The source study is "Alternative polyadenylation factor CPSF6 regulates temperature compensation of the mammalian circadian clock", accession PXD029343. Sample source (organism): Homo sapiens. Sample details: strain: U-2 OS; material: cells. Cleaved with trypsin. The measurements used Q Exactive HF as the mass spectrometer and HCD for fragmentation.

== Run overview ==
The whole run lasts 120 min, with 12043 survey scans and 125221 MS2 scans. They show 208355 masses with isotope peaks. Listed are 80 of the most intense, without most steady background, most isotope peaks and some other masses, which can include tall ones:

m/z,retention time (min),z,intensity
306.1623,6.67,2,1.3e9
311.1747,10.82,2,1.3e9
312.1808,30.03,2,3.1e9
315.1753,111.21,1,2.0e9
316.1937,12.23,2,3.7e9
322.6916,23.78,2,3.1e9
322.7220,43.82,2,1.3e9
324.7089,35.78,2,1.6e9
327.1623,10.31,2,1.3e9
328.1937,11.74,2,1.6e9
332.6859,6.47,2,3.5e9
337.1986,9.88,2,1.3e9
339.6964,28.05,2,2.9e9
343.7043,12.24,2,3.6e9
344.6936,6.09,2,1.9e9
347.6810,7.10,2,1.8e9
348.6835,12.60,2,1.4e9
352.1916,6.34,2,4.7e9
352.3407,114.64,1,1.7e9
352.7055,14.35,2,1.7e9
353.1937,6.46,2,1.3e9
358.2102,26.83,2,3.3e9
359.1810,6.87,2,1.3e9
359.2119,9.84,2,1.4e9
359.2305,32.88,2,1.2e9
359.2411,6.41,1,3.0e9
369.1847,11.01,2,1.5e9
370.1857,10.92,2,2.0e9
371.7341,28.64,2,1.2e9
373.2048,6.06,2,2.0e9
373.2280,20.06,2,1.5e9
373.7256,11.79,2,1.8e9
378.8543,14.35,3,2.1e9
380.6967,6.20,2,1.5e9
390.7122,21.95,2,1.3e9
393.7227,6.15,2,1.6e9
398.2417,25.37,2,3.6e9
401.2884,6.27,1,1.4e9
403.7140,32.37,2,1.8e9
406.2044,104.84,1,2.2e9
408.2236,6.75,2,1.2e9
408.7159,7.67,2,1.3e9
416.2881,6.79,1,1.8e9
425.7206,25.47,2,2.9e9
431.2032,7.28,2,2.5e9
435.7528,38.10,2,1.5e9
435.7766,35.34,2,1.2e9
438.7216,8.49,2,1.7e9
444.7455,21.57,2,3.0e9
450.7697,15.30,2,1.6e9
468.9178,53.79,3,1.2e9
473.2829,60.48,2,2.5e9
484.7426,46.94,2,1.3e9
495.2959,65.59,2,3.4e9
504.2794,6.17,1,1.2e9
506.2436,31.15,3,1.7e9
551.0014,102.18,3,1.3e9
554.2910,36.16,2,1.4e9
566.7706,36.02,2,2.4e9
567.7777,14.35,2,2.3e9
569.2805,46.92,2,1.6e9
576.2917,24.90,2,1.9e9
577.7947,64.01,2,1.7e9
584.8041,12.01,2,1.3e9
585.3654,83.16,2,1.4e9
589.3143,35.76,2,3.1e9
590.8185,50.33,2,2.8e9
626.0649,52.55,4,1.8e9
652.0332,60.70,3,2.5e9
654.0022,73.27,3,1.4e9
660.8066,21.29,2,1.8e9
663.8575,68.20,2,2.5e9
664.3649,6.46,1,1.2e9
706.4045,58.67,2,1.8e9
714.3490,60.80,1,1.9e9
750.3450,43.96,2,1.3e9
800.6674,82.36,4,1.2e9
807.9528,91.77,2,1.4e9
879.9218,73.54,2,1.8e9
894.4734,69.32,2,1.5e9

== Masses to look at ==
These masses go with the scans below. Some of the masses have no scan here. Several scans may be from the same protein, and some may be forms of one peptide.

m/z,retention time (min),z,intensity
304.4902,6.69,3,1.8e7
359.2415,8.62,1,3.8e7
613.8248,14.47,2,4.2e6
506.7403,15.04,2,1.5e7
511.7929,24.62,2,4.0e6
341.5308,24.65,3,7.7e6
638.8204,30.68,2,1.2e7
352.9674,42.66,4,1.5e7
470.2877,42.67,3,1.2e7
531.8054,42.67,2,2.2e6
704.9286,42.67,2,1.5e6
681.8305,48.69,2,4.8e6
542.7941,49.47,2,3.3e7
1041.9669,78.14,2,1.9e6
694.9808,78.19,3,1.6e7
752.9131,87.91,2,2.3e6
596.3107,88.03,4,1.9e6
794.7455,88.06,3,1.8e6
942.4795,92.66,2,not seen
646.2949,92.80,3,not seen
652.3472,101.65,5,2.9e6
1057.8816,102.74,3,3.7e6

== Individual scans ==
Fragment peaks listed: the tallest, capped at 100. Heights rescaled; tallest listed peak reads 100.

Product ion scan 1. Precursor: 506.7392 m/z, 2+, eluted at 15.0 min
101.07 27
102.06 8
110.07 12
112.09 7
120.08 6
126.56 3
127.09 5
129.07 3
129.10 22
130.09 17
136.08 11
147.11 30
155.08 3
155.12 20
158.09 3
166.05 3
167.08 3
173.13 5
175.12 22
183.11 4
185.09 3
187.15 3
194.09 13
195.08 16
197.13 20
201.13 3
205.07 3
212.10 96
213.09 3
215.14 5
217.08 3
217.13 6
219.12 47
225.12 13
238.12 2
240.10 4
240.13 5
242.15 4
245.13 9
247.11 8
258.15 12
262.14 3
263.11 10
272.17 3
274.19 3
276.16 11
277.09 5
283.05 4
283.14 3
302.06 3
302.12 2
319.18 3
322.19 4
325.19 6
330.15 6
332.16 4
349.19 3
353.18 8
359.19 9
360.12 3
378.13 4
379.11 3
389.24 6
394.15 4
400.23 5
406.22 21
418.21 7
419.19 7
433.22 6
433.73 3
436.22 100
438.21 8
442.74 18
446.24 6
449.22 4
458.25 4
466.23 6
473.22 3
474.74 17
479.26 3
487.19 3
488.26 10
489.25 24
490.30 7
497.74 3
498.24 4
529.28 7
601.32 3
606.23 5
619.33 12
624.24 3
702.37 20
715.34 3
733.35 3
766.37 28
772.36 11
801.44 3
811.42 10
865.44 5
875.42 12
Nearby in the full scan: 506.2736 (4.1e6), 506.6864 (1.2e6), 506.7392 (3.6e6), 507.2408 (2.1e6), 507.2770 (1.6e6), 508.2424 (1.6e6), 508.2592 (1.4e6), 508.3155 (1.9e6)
Peptide: M(+15.99)VM(+15.99)ETIEK
ID confidence: confident
Close rivals: none in contention
Matched peaks: y1 147.11, y2 276.16, y3 389.24, y5 619.33, y6 766.37, y7 865.44, y7++ 433.22, b2 247.11, b3 394.15, b5 624.24, y1-H2O 129.10, y1-NH3 130.09, y2-H2O 258.15, y5-H2O 601.32, y6-CH4SO 702.37, y7-CH4SO 801.44, b2-CH4SO 183.11, b3-CH4SO 330.15, b5-H2O 606.23, a2 219.12, precursor-CH4SO++ 474.74, precursor-H2O++ 497.74, int(M(+15.99)ET-H2O) 360.12, int(M(+15.99)ET) 378.13, imm E 102.06, precursor-H2O++ isotope 498.24

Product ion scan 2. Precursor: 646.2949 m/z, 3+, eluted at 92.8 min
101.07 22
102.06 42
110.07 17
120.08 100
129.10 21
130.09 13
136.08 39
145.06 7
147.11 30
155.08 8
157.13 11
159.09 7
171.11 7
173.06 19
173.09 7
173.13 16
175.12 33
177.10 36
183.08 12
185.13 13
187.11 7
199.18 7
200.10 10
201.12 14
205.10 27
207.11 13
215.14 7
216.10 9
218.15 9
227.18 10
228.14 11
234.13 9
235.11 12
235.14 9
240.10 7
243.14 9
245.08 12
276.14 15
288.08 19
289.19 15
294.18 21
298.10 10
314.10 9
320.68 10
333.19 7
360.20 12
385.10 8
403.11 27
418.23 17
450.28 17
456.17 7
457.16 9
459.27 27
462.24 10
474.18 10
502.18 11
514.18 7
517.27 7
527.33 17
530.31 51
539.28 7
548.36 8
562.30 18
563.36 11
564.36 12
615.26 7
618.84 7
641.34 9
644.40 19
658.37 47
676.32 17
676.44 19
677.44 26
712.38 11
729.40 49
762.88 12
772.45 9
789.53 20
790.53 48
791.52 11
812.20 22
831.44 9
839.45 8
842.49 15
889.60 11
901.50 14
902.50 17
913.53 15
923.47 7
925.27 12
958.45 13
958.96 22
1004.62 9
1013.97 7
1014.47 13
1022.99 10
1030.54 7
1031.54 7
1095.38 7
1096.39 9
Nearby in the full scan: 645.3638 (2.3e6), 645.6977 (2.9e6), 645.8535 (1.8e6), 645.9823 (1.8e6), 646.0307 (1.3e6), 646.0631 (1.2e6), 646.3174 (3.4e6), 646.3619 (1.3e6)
Peptide: NEEDAAELVALAQAVNAR and an iron(III) ion in place of three protons (+52.911 Da), position not fixed by the fragments
ID confidence: fairly confident
Close rivals: none in contention
Matched peaks: y1 175.12, y3 360.20, y4 459.27, y5 530.31, y6 658.37, y7 729.40, y8 842.49, y9 913.53, b7 812.20, b8 925.27, b10 1095.38, y6-NH3 641.34, y7-NH3 712.38, a2 216.10, imm Q 101.07, imm E 102.06, b10 isotope 1096.39

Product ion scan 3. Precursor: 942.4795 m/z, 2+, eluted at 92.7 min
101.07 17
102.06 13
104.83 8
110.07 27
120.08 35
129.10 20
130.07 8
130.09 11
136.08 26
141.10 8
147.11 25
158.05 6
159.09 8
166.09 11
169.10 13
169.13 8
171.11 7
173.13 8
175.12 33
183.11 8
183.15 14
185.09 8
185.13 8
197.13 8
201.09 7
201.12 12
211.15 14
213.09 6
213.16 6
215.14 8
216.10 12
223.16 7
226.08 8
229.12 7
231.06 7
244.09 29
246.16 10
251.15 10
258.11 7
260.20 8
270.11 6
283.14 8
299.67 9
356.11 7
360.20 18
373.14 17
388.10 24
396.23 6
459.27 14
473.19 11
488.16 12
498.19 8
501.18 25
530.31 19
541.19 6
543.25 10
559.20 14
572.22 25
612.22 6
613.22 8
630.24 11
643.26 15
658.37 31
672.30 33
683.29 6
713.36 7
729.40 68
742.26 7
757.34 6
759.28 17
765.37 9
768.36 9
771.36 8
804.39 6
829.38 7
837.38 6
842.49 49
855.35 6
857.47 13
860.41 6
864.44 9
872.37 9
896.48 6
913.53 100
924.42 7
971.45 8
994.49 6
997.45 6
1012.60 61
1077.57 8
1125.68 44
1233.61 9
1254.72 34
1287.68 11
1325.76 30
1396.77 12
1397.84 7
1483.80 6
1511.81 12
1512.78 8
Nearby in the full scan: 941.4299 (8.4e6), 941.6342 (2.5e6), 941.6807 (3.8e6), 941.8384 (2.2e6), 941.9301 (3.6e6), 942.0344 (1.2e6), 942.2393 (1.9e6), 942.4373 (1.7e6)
Compared with scan 2, the neutral mass is about 52.92 Da lighter. The peaks in common include that scan's y1, y3, y4, y5, y6, y7, y8 and y9. Moved by the same mass: that scan's b7 to 759.28, b8 to 872.37.
Peptide: NEEDAAELVALAQAVNAR
ID confidence: confident
Close rivals: none in contention
Matched peaks: y1 175.12, y2 246.16, y3 360.20, y4 459.27, y5 530.31, y6 658.37, y7 729.40, y8 842.49, y9 913.53, y10 1012.60, y11 1125.68, y12 1254.72, y13 1325.76, b2 244.09, b3 373.14, b4 488.16, b5 559.20, b6 630.24, b7 759.28, b8 872.37, b2-H2O 226.08, b3-NH3 356.11, b5-H2O 541.19, b6-H2O 612.22, b6-NH3 613.22, b7-NH3 742.26, a2 216.10, int(VA) 171.11, int(AL) 185.13, int(AE) 201.09, int(LV) 213.16, int(DAA) 258.11, imm Q 101.07, imm E 102.06

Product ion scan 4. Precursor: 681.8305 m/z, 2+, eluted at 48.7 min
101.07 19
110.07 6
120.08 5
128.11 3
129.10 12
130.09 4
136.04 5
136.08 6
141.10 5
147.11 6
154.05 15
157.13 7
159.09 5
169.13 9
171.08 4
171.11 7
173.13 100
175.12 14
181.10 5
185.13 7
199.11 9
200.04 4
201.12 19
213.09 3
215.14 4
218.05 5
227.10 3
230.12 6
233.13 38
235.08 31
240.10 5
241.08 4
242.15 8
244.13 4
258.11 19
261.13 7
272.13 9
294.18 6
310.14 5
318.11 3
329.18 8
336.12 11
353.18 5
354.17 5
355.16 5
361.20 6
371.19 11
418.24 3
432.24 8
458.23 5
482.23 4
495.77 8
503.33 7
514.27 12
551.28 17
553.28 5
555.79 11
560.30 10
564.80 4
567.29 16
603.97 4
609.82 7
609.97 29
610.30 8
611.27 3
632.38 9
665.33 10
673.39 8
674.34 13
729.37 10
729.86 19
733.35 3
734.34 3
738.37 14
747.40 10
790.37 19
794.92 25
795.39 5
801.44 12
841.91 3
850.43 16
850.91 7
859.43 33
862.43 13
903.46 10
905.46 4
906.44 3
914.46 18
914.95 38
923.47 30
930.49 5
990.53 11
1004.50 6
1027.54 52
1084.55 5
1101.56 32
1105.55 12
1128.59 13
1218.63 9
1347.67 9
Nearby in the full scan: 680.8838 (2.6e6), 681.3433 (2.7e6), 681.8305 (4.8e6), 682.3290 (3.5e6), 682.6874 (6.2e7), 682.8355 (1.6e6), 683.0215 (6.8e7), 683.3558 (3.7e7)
Peptide: SM(+15.99)TPEQLQAWR
ID confidence: confident
Close rivals: none in contention
Matched peaks: y1 175.12, y2 361.20, y3 432.24, y4 560.30, y6 801.44, y7 930.49, y8 1027.54, y8++ 514.27, y9 1128.59, y9++ 564.80, b2 235.08, b3 336.12, y9-H2O++ 555.79, b2-CH4SO 171.08, b3-CH4SO 272.13, b3-H2O 318.11, imm Q 101.07, imm W 159.09

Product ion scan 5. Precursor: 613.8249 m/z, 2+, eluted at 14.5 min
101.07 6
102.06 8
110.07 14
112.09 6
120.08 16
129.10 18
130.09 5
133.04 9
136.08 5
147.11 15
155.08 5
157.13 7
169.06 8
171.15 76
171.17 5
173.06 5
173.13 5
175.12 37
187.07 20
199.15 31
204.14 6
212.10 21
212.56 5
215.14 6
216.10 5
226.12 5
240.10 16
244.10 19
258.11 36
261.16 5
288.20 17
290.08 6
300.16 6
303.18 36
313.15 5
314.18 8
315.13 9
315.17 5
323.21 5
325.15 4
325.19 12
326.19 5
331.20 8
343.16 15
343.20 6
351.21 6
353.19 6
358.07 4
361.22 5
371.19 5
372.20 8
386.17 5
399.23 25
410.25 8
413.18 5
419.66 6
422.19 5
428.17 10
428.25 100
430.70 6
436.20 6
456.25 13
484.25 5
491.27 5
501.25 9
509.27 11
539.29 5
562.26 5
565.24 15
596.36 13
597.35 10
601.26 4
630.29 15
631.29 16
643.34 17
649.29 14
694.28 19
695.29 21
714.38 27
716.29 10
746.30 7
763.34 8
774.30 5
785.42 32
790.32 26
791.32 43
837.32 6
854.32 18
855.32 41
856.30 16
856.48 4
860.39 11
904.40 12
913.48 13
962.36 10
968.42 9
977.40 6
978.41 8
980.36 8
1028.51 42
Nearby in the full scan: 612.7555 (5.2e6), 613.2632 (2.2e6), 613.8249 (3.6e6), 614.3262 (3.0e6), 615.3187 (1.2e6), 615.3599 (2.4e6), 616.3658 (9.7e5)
Peptide: VVN(+0.98)GAAASQPPSK
ID confidence: confident
Close rivals: none in contention
Matched peaks: y1 147.11, y3 331.20, y4 428.25, y6 643.34, y7 714.38, y8 785.42, y10 913.48, y11 1028.51, b2 199.15, b3 314.18, b4 371.19, y1-H2O 129.10, y1-NH3 130.09, y4-H2O 410.25, y5-NH3 539.29, b4-H2O 353.19, a2 171.15, int(N(+0.98)GA) 244.10, int(SQP) 313.15, int(N(+0.98)GAA) 315.13, int(VN(+0.98)GA) 343.16, imm Q 101.07

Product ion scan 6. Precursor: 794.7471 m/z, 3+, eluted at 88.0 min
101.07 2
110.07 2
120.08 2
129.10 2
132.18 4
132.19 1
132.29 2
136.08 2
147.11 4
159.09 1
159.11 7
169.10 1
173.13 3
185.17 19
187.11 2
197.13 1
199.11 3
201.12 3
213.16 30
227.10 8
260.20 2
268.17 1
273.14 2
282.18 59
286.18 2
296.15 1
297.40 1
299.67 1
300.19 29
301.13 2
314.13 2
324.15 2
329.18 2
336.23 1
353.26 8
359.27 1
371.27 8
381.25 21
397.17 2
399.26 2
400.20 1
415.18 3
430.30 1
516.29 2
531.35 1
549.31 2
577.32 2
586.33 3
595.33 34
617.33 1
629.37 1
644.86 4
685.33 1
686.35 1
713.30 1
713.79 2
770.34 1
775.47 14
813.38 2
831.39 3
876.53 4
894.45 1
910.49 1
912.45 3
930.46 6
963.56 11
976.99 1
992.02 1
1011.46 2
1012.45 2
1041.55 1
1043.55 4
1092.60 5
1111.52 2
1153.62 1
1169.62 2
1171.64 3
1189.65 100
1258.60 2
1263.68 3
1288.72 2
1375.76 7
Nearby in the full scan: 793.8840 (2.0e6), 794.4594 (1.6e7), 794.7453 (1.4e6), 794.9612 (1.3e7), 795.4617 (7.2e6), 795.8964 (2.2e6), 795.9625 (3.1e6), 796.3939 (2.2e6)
Peptide: NWVYSHDGVSLHELLAAELTK
ID confidence: fairly confident
Close rivals: none in contention
Matched peaks: y1 147.11, y17++ 910.49, y18++ 992.02, y19++ 1041.55, b2 301.13, b3 400.20, b11 1258.60, y1-H2O 129.10, b6-NH3 770.34, a2 273.14, imm H 110.07, imm Y 136.08, imm W 159.09
Likely interfering peptide: VLSVPESTPFTAVLK/2 at m/z 794.46, with b2 213.16, y2 260.20, b3 300.19, y3 359.27, b4 399.26, y4 430.30, y5 531.35, y7 775.47, y8 876.53, y9 963.56, y10 1092.60, y11 1189.65, y12 1288.72, y13 1375.76

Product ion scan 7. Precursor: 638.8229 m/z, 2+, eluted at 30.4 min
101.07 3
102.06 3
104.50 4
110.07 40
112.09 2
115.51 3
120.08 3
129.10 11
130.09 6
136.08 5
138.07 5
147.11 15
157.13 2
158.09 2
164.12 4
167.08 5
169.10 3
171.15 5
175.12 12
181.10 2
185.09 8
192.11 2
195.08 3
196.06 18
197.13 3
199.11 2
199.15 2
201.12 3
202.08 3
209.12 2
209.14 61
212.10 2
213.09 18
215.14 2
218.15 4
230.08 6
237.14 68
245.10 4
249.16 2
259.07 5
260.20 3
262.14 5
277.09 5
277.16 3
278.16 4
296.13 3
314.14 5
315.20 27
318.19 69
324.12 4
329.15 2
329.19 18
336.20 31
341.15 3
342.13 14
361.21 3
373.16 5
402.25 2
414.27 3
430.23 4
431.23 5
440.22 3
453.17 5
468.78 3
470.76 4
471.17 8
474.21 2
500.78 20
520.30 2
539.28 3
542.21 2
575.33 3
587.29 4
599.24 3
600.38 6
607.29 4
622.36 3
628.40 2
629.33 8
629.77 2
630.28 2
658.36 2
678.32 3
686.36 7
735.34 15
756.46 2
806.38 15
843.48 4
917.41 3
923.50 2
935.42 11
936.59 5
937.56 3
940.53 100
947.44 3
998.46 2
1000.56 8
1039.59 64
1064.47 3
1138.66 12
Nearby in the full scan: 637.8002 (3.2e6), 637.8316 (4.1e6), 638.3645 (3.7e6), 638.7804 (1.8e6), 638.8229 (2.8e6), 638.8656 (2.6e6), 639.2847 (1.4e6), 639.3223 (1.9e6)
Peptide: EM(+15.99)PM(+15.99)QTLVPAK
ID confidence: fairly confident
Close rivals: none in contention
Matched peaks: y1 147.11, y2 218.15, y3 315.20, y4 414.27, y6 628.40, y7 756.46, y9 1000.56, y9++ 500.78, b2 277.09, y1-H2O 129.10, y1-NH3 130.09, y2-NH3 201.12, y9-CH4SO++ 468.78, b2-CH4SO 213.09, b2-H2O 259.07, a1 102.06, imm Q 101.07
Likely interfering peptide: HVVPNEVVVQR/2 at m/z 638.37, with y1 175.12, b2 237.14, b3 336.20, y3 402.25, y5 600.38, y7 843.48, y8 940.53, y9 1039.59, y10 1138.66

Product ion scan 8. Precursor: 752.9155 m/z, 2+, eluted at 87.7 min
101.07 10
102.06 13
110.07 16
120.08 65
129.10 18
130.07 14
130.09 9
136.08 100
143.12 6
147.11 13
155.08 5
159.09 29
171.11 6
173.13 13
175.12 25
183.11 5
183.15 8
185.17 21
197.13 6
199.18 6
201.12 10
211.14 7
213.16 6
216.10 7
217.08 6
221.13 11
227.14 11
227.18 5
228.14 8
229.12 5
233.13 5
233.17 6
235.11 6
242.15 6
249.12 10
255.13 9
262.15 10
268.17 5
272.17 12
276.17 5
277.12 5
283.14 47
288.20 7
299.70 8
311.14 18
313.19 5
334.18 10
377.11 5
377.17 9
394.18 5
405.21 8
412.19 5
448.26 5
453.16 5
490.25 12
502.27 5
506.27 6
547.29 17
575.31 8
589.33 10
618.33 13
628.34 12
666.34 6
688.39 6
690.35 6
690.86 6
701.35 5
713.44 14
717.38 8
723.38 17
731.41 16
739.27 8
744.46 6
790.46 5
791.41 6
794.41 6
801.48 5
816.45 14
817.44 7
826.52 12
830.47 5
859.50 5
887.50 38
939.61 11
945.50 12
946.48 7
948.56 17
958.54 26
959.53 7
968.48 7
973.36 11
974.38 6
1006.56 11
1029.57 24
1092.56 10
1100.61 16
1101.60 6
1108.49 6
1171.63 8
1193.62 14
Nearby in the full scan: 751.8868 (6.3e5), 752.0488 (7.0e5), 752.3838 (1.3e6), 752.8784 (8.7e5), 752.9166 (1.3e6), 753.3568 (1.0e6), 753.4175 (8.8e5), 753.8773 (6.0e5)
Peptide: GLYAAAAGVLAGVESR
ID confidence: confident
Close rivals: none in contention
Matched peaks: y1 175.12, y2 262.15, y7 731.41, y8 830.47, y11 1029.57, y12 1100.61, y13 1171.63, b2 171.11, b3 334.18, b4 405.21, b6 547.29, b7 618.33, b10 887.50, b11 958.54, a2 143.12, a10 859.50, int(AGV) 228.14, int(LAG) 242.15, imm E 102.06, imm Y 136.08
Likely interfering peptide: YFTFEVQVLDDK/2 at m/z 752.38, with y1 147.11, b2 311.14, y3 377.17, b3 412.19, y4 490.25, y6 717.38, y9 1092.56

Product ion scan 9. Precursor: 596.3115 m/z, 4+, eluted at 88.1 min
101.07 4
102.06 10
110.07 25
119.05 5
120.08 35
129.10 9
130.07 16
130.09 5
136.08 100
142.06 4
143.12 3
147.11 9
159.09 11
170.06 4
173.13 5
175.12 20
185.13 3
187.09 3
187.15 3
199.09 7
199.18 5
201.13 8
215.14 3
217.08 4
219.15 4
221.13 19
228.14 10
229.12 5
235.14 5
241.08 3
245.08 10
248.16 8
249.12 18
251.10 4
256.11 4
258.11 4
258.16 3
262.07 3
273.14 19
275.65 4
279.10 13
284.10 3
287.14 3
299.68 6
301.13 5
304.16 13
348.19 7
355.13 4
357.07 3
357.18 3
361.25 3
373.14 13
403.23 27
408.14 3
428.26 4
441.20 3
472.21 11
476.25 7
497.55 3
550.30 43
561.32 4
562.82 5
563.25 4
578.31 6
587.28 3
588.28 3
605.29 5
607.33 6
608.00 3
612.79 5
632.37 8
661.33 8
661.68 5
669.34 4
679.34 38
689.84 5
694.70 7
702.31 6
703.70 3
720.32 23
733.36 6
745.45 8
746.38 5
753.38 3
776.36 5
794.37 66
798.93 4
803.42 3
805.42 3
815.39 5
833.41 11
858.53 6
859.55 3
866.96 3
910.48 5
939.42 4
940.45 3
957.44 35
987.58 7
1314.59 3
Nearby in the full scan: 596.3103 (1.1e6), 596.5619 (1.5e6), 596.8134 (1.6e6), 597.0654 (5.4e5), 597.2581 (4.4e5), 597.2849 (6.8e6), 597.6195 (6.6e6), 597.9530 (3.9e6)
The same neutral mass as scan 6, in a different charge state and at about the same time. Shared peaks include scan 6's b2, y1 and y17++.
Peptide: NWVYSHDGVSLHELLAAELTK
ID confidence: confident
Close rivals: none in contention
Matched peaks: y1 147.11, y2 248.16, y3 361.25, y5 561.32, y6 632.37, y7 745.45, y8 858.53, y9 987.58, y10++ 562.82, y16++ 866.96, y16+++ 578.31, y17++ 910.48, y17+++ 607.33, y18+++ 661.68, y19+++ 694.70, b2 301.13, y1-H2O 129.10, y1-NH3 130.09, b2-NH3 284.10, a2 273.14, imm E 102.06, imm H 110.07, imm Y 136.08, imm W 159.09

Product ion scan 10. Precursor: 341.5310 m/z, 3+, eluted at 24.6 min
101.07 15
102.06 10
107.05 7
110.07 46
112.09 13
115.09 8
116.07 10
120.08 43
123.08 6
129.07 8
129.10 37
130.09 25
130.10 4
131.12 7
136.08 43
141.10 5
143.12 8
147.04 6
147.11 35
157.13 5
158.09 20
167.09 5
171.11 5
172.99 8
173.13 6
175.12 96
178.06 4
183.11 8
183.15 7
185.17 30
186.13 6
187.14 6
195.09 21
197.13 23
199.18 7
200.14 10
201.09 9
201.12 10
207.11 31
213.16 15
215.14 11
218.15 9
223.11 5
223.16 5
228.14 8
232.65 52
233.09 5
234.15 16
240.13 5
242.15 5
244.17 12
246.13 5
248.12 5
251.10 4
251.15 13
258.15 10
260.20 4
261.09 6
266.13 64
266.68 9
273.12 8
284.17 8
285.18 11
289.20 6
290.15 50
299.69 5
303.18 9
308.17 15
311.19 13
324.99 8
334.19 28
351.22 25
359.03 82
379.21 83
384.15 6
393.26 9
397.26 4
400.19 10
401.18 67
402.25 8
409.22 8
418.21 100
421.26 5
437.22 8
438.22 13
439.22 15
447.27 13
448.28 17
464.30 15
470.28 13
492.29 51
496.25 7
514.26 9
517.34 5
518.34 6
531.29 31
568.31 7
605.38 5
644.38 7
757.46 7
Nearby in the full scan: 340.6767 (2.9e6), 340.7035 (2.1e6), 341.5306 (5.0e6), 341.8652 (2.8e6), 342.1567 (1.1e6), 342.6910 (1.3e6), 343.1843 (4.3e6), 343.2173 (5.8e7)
Peptide: AGHLILQDR
ID confidence: confident
Close rivals: none in contention
Matched peaks: y1 175.12, y2 290.15, y3 418.21, y4 531.29, y5 644.38, y6 757.46, b2 129.07, b3 266.13, b4 379.21, b5 492.29, b6 605.38, y1-NH3 158.09, y2-NH3 273.12, y3-H2O 400.19, y3-NH3 401.18, y3-NH3++ 201.09, y4-NH3 514.26, b3-H2O 248.12, a2 101.07, a4 351.22, a5 464.30, int(GH-CO) 167.09, int(GH) 195.09, int(HL-CO) 223.16, int(LQ) 242.15, int(HL) 251.15, int(GHL) 308.17, int(GHLI) 421.26, imm H 110.07, imm R-NH3 112.09

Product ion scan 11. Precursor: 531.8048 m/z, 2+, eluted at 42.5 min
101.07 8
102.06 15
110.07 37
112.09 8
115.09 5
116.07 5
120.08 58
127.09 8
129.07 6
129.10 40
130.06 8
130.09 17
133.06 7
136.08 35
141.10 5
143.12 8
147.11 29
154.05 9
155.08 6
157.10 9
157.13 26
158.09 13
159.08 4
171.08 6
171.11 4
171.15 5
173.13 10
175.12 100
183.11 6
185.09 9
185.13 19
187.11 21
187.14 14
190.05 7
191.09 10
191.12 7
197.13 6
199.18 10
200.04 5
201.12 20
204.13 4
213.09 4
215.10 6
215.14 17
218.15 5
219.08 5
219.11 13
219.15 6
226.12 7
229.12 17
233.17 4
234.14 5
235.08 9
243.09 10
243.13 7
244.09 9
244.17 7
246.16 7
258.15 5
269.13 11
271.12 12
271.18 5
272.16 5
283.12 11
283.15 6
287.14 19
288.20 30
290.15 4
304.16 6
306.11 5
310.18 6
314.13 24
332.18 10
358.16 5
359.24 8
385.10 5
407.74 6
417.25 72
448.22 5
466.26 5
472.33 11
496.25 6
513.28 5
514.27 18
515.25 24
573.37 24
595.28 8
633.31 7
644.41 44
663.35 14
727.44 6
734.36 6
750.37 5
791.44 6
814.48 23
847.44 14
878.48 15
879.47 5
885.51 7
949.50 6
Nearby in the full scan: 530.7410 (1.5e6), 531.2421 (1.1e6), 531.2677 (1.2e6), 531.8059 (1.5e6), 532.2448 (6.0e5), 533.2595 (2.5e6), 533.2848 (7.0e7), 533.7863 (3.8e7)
Peptide: LASM(+15.99)ATLLAR
ID confidence: confident
Close rivals: none in contention
Matched peaks: y1 175.12, y2 246.16, y3 359.24, y4 472.33, y5 573.37, y6 644.41, y7 791.44, y8 878.48, y9 949.50, b2 185.13, b3 272.16, y1-NH3 158.09, y7-CH4SO 727.44, y8-CH4SO 814.48, y9-H2O++ 466.26, a2 157.13, a3 244.17, int(ASM(+15.99)) 306.11, imm R-NH3 112.09

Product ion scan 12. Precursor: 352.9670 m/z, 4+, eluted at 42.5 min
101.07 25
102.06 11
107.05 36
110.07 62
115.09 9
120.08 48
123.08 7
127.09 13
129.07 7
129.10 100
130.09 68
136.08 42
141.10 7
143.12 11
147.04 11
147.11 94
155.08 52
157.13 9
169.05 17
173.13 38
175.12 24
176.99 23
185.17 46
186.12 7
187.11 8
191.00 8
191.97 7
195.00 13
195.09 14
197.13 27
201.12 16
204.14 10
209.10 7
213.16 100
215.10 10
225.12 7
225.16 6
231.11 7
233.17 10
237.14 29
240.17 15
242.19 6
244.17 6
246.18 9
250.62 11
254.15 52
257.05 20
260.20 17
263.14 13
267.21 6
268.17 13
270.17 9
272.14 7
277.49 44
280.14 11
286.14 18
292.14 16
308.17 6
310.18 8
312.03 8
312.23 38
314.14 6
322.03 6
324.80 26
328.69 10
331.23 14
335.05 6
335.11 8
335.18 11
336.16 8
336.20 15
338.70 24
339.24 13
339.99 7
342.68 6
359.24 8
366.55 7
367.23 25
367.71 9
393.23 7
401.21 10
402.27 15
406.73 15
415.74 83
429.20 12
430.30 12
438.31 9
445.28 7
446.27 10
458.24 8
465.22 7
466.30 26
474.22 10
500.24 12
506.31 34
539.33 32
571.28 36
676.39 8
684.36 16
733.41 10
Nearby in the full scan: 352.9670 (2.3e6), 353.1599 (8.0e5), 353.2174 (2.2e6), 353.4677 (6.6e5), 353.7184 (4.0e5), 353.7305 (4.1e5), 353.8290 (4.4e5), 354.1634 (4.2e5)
Peptide: VLVPGIPGHHAAIK
ID confidence: confident
Close rivals: none in contention
Matched peaks: y1 147.11, y2 260.20, y3 331.23, y4 402.27, y5 539.33, y5++ 270.17, y6 676.39, y6++ 338.70, y7 733.41, y8++ 415.74, y8+++ 277.49, y11+++ 366.55, b2 213.16, b3 312.23, b5 466.30, y1-H2O 129.10, y1-NH3 130.09, y2-H2O 242.19, a2 185.17, a5 438.31, int(VPG) 254.15, int(PGI) 268.17, int(HAA) 280.14, int(PGH) 292.14, int(LVPG) 367.23, int(HAAI) 393.23, int(PGHH) 429.20, int(PGHHA) 500.24, int(PGHHAA) 571.28, imm H 110.07

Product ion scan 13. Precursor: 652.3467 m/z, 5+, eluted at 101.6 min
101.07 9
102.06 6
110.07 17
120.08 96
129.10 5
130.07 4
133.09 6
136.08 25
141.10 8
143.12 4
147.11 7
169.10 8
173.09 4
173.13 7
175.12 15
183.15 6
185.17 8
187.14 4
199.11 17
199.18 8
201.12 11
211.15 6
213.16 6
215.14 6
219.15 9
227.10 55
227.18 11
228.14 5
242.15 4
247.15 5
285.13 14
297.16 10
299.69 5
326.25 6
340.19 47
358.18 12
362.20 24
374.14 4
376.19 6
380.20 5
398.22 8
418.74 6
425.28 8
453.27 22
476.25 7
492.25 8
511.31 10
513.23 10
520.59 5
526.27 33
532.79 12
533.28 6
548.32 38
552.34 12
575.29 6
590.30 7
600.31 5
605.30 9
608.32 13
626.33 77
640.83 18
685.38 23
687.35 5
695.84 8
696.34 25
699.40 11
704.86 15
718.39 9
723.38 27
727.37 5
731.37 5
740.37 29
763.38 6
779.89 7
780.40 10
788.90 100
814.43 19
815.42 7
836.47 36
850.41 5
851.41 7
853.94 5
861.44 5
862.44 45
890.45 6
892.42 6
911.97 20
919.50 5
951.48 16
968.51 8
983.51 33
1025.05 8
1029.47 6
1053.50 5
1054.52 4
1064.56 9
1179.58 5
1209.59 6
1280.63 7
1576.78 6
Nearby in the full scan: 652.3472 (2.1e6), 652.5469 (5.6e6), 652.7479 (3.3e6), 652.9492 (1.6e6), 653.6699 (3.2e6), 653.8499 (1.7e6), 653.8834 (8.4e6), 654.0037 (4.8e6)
Peptide: HFLLDPLM(+15.99)PELLVFPAQTDLHEHPLYR
ID confidence: confident
Close rivals: none in contention
Matched peaks: y1 175.12, y4 548.32, y5 685.38, y6 814.43, y7 951.48, y7++ 476.25, y8 1064.56, y8++ 532.79, y9 1179.58, y9++ 590.30, y10 1280.63, y10++ 640.83, y11++ 704.86, y12++ 740.37, y13 1576.78, y13++ 788.90, y13+++ 526.27, y14++ 862.44, y14+++ 575.29, y15++ 911.97, y15+++ 608.32, y16++ 968.51, y17++ 1025.05, b2 285.13, b3 398.22, b4 511.31, b5 626.33, b6 723.38, b6++ 362.20, b7 836.47, b7++ 418.74, b8 983.51, b8++ 492.25, b10 1209.59, b10++ 605.30, b12++ 718.39, b21+++ 815.42, y11-H2O++ 695.84, y11-NH3++ 696.34, y12-H2O++ 731.37, y13-H2O++ 779.89, y13-NH3++ 780.40, b3-H2O 380.20, b8-CH4SO 919.50, int(PA-CO) 141.10, int(PA) 169.10, int(PL-CO) 183.15, int(LV-CO) 185.17, int(PE-CO) 199.11, int(LL-CO) 199.18, int(PL) 211.15, int(LV) 213.16, int(VF-CO) 219.15, int(PE) 227.10, int(LL) 227.18, int(VF) 247.15, int(PAQ) 297.16, int(LLV) 326.25, int(PEL) 340.19, int(PLM(+15.99)) 358.18, int(M(+15.99)PE) 374.14, int(PELL) 453.27, int(PAQTD) 513.23, int(PELLV) 552.34, imm Q 101.07, imm E 102.06, imm H 110.07, imm F 120.08, imm Y 136.08

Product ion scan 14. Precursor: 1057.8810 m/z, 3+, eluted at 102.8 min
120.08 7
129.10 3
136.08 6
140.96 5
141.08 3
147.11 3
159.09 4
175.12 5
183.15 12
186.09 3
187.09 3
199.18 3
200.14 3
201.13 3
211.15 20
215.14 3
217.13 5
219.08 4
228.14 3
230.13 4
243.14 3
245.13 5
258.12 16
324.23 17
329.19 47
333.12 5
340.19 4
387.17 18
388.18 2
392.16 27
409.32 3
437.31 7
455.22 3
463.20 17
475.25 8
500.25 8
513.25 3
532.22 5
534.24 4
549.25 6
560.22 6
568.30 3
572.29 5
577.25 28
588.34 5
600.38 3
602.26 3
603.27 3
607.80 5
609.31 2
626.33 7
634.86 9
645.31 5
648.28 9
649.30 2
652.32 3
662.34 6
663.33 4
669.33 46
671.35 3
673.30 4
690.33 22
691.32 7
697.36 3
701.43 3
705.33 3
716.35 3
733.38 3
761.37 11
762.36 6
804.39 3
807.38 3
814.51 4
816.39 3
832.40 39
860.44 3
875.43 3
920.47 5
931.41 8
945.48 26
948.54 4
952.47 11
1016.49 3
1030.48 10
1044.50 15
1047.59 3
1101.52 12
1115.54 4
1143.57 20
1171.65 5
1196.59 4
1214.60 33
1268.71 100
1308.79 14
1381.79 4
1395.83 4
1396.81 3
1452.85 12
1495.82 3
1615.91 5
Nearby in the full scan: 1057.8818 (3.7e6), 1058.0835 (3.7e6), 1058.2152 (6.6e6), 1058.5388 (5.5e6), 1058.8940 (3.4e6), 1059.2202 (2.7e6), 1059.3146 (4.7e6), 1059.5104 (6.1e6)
Peptide: IPELDM(+15.99)TEVVAPFM(+15.99)ANIPLLLYPQDGPR
ID confidence: confident
Close rivals: none in contention
Matched peaks: y1 175.12, y3 329.19, y6 669.33, y7 832.40, y8 945.48, y10 1171.65, y11 1268.71, y11++ 634.86, y12 1381.79, b2 211.15, b3 340.19, b5 568.30, b7 816.39, b9 1044.50, b10 1143.57, b11 1214.60, b11-H2O 1196.59, a2 183.15, int(PF-CO) 217.13, int(M(+15.99)A) 219.08, int(NI) 228.14, int(PF) 245.13, int(IPL) 324.23, int(M(+15.99)AN) 333.12, int(PFM(+15.99)) 392.16, int(IPLL) 437.31, int(PELD) 455.22, int(APFM(+15.99)) 463.20, int(PFM(+15.99)AN) 577.25, int(PLLLY) 600.38, int(PFM(+15.99)ANI) 690.33, imm F 120.08, imm Y 136.08

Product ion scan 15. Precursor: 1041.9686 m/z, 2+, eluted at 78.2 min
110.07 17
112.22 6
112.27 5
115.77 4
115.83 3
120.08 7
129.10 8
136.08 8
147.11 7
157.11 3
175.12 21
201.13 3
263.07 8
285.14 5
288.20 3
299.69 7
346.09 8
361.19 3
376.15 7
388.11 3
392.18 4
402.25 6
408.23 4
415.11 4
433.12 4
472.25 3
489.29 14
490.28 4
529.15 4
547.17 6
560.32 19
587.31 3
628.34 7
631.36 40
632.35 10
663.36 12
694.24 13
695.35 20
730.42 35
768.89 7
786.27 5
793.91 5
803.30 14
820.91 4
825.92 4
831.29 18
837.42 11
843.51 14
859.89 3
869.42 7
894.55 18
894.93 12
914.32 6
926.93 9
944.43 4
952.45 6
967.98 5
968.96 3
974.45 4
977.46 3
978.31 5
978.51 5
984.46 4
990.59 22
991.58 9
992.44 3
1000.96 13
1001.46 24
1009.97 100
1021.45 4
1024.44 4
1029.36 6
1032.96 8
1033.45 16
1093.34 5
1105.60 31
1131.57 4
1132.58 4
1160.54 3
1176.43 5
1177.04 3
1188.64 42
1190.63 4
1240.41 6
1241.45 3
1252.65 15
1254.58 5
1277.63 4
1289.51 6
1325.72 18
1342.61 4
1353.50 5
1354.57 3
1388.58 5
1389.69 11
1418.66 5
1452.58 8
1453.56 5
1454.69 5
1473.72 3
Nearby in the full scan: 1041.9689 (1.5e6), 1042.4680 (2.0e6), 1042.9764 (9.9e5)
Peptide: DDDSNFHM(+15.99)DFIVAASNLR
ID confidence: confident
Close rivals: none in contention
Matched peaks: y1 175.12, y2 288.20, y3 402.25, y4 489.29, y5 560.32, y6 631.36, y7 730.42, y8 843.51, y9 990.59, y10 1105.60, y11 1252.65, y12 1389.69, y12++ 695.35, y13++ 768.89, y14++ 825.92, y15++ 869.42, y16++ 926.93, y17++ 984.46, b3 346.09, b4 433.12, b5 547.17, b6 694.24, b7 831.29, b8 978.31, b9 1093.34, b10 1240.41, b11 1353.50, b12 1452.58, y1-H2O 157.11, y4-NH3 472.25, y11-CH4SO 1188.64, y12-CH4SO++ 663.36, y15-CH4SO++ 837.42, y17-CH4SO++ 952.45, b4-H2O 415.11, b5-H2O 529.15, b9-CH4SO 1029.36, b10-CH4SO 1176.43, b11-CH4SO 1289.51, b12-CH4SO 1388.58, a7 803.30, precursor-CH4SO++ 1009.97, precursor-H2O++ 1032.96, precursor-NH3++ 1033.45, int(M(+15.99)D) 263.07, int(FH) 285.14, imm H 110.07, imm F 120.08

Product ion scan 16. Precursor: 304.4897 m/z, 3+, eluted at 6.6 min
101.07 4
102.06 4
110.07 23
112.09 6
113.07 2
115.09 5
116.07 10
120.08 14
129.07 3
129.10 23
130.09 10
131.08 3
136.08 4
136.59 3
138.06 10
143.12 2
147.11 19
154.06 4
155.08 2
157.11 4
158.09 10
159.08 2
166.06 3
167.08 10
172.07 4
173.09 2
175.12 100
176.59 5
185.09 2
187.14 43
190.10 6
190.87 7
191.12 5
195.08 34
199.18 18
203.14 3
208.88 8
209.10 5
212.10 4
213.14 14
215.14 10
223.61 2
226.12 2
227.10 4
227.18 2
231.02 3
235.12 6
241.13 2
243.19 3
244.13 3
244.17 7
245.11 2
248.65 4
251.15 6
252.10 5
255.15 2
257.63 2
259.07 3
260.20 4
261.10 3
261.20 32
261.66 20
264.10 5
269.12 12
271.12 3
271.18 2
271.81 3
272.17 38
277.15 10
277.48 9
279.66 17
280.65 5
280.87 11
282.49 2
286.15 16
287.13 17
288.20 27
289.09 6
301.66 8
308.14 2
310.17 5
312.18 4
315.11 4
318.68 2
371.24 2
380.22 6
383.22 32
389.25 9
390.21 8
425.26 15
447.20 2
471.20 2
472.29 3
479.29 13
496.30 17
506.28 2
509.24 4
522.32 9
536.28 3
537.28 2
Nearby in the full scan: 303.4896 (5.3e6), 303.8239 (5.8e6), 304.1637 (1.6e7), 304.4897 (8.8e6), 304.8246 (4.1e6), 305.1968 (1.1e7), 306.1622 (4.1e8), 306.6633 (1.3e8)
Peptide: QM(+15.99)NPHIR
ID confidence: confident
Close rivals: none in contention
Matched peaks: y1 175.12, y2 288.20, y3 425.26, y3++ 213.14, y4 522.32, y4++ 261.66, y5++ 318.68, y1-H2O 157.11, y1-NH3 158.09, y2-NH3 271.18, y5-NH3++ 310.17, b2-CH4SO 212.10, b2-NH3 259.07, a1 101.07, imm H 110.07, imm R-NH3 112.09

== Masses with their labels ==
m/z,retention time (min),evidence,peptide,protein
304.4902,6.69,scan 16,QM(+15.99)NPHIR,UBA1
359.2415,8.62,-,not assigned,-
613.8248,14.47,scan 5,VVN(+0.98)GAAASQPPSK,SF3B1
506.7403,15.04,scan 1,M(+15.99)VM(+15.99)ETIEK,SF3B1
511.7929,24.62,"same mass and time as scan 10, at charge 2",AGHLILQDR,NSUN5 (or a close relative)
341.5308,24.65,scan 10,AGHLILQDR,NSUN5 (or a close relative)
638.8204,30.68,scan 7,EM(+15.99)PM(+15.99)QTLVPAK,PSAP
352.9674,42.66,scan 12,VLVPGIPGHHAAIK,WDR43
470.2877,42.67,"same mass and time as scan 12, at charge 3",VLVPGIPGHHAAIK,WDR43
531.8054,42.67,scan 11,LASM(+15.99)ATLLAR,NSUN5
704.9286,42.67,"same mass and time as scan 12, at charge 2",VLVPGIPGHHAAIK,WDR43
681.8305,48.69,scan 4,SM(+15.99)TPEQLQAWR,SF3B1
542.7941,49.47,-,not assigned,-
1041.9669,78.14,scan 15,DDDSNFHM(+15.99)DFIVAASNLR,UBA1
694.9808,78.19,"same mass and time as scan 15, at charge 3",DDDSNFHM(+15.99)DFIVAASNLR,UBA1
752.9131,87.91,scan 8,GLYAAAAGVLAGVESR,NSUN5
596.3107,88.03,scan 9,NWVYSHDGVSLHELLAAELTK,FXN
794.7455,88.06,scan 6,NWVYSHDGVSLHELLAAELTK,FXN
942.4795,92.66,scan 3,NEEDAAELVALAQAVNAR,UBA1
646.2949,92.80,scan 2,NEEDAAELVALAQAVNAR + an iron(III) ion in place of three protons (+52.911 Da) (site open),UBA1
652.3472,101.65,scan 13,HFLLDPLM(+15.99)PELLVFPAQTDLHEHPLYR,NSUN5
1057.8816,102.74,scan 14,IPELDM(+15.99)TEVVAPFM(+15.99)ANIPLLLYPQDGPR,PSAP

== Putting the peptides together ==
- Scans 1, 4 and 5: 3 peptides of Splicing factor 3B subunit 1 (SF3B1, O75533). These scans cover residues 183-195, 377-387 and 867-874 of its 1304 residues.
- Scans 2, 3, 15 and 16: 3 peptides of Ubiquitin-like modifier-activating enzyme 1 (UBA1, P22314). These scans cover residues 351-368, 538-544 and 852-869 of its 1058 residues.
- Scans 7 and 14: 2 peptides of Prosaposin (PSAP, P07602). These scans cover residues 159-186 and 276-286 of its 524 residues.
- Scans 8, 10, 11 and 13: 4 peptides of 28S rRNA (cytosine-C(5))-methyltransferase (NSUN5, Q96P11). These scans cover residues 2-17, 178-213 and 264-273 of its 429 residues. 1 of the peptides could also come from a close relative.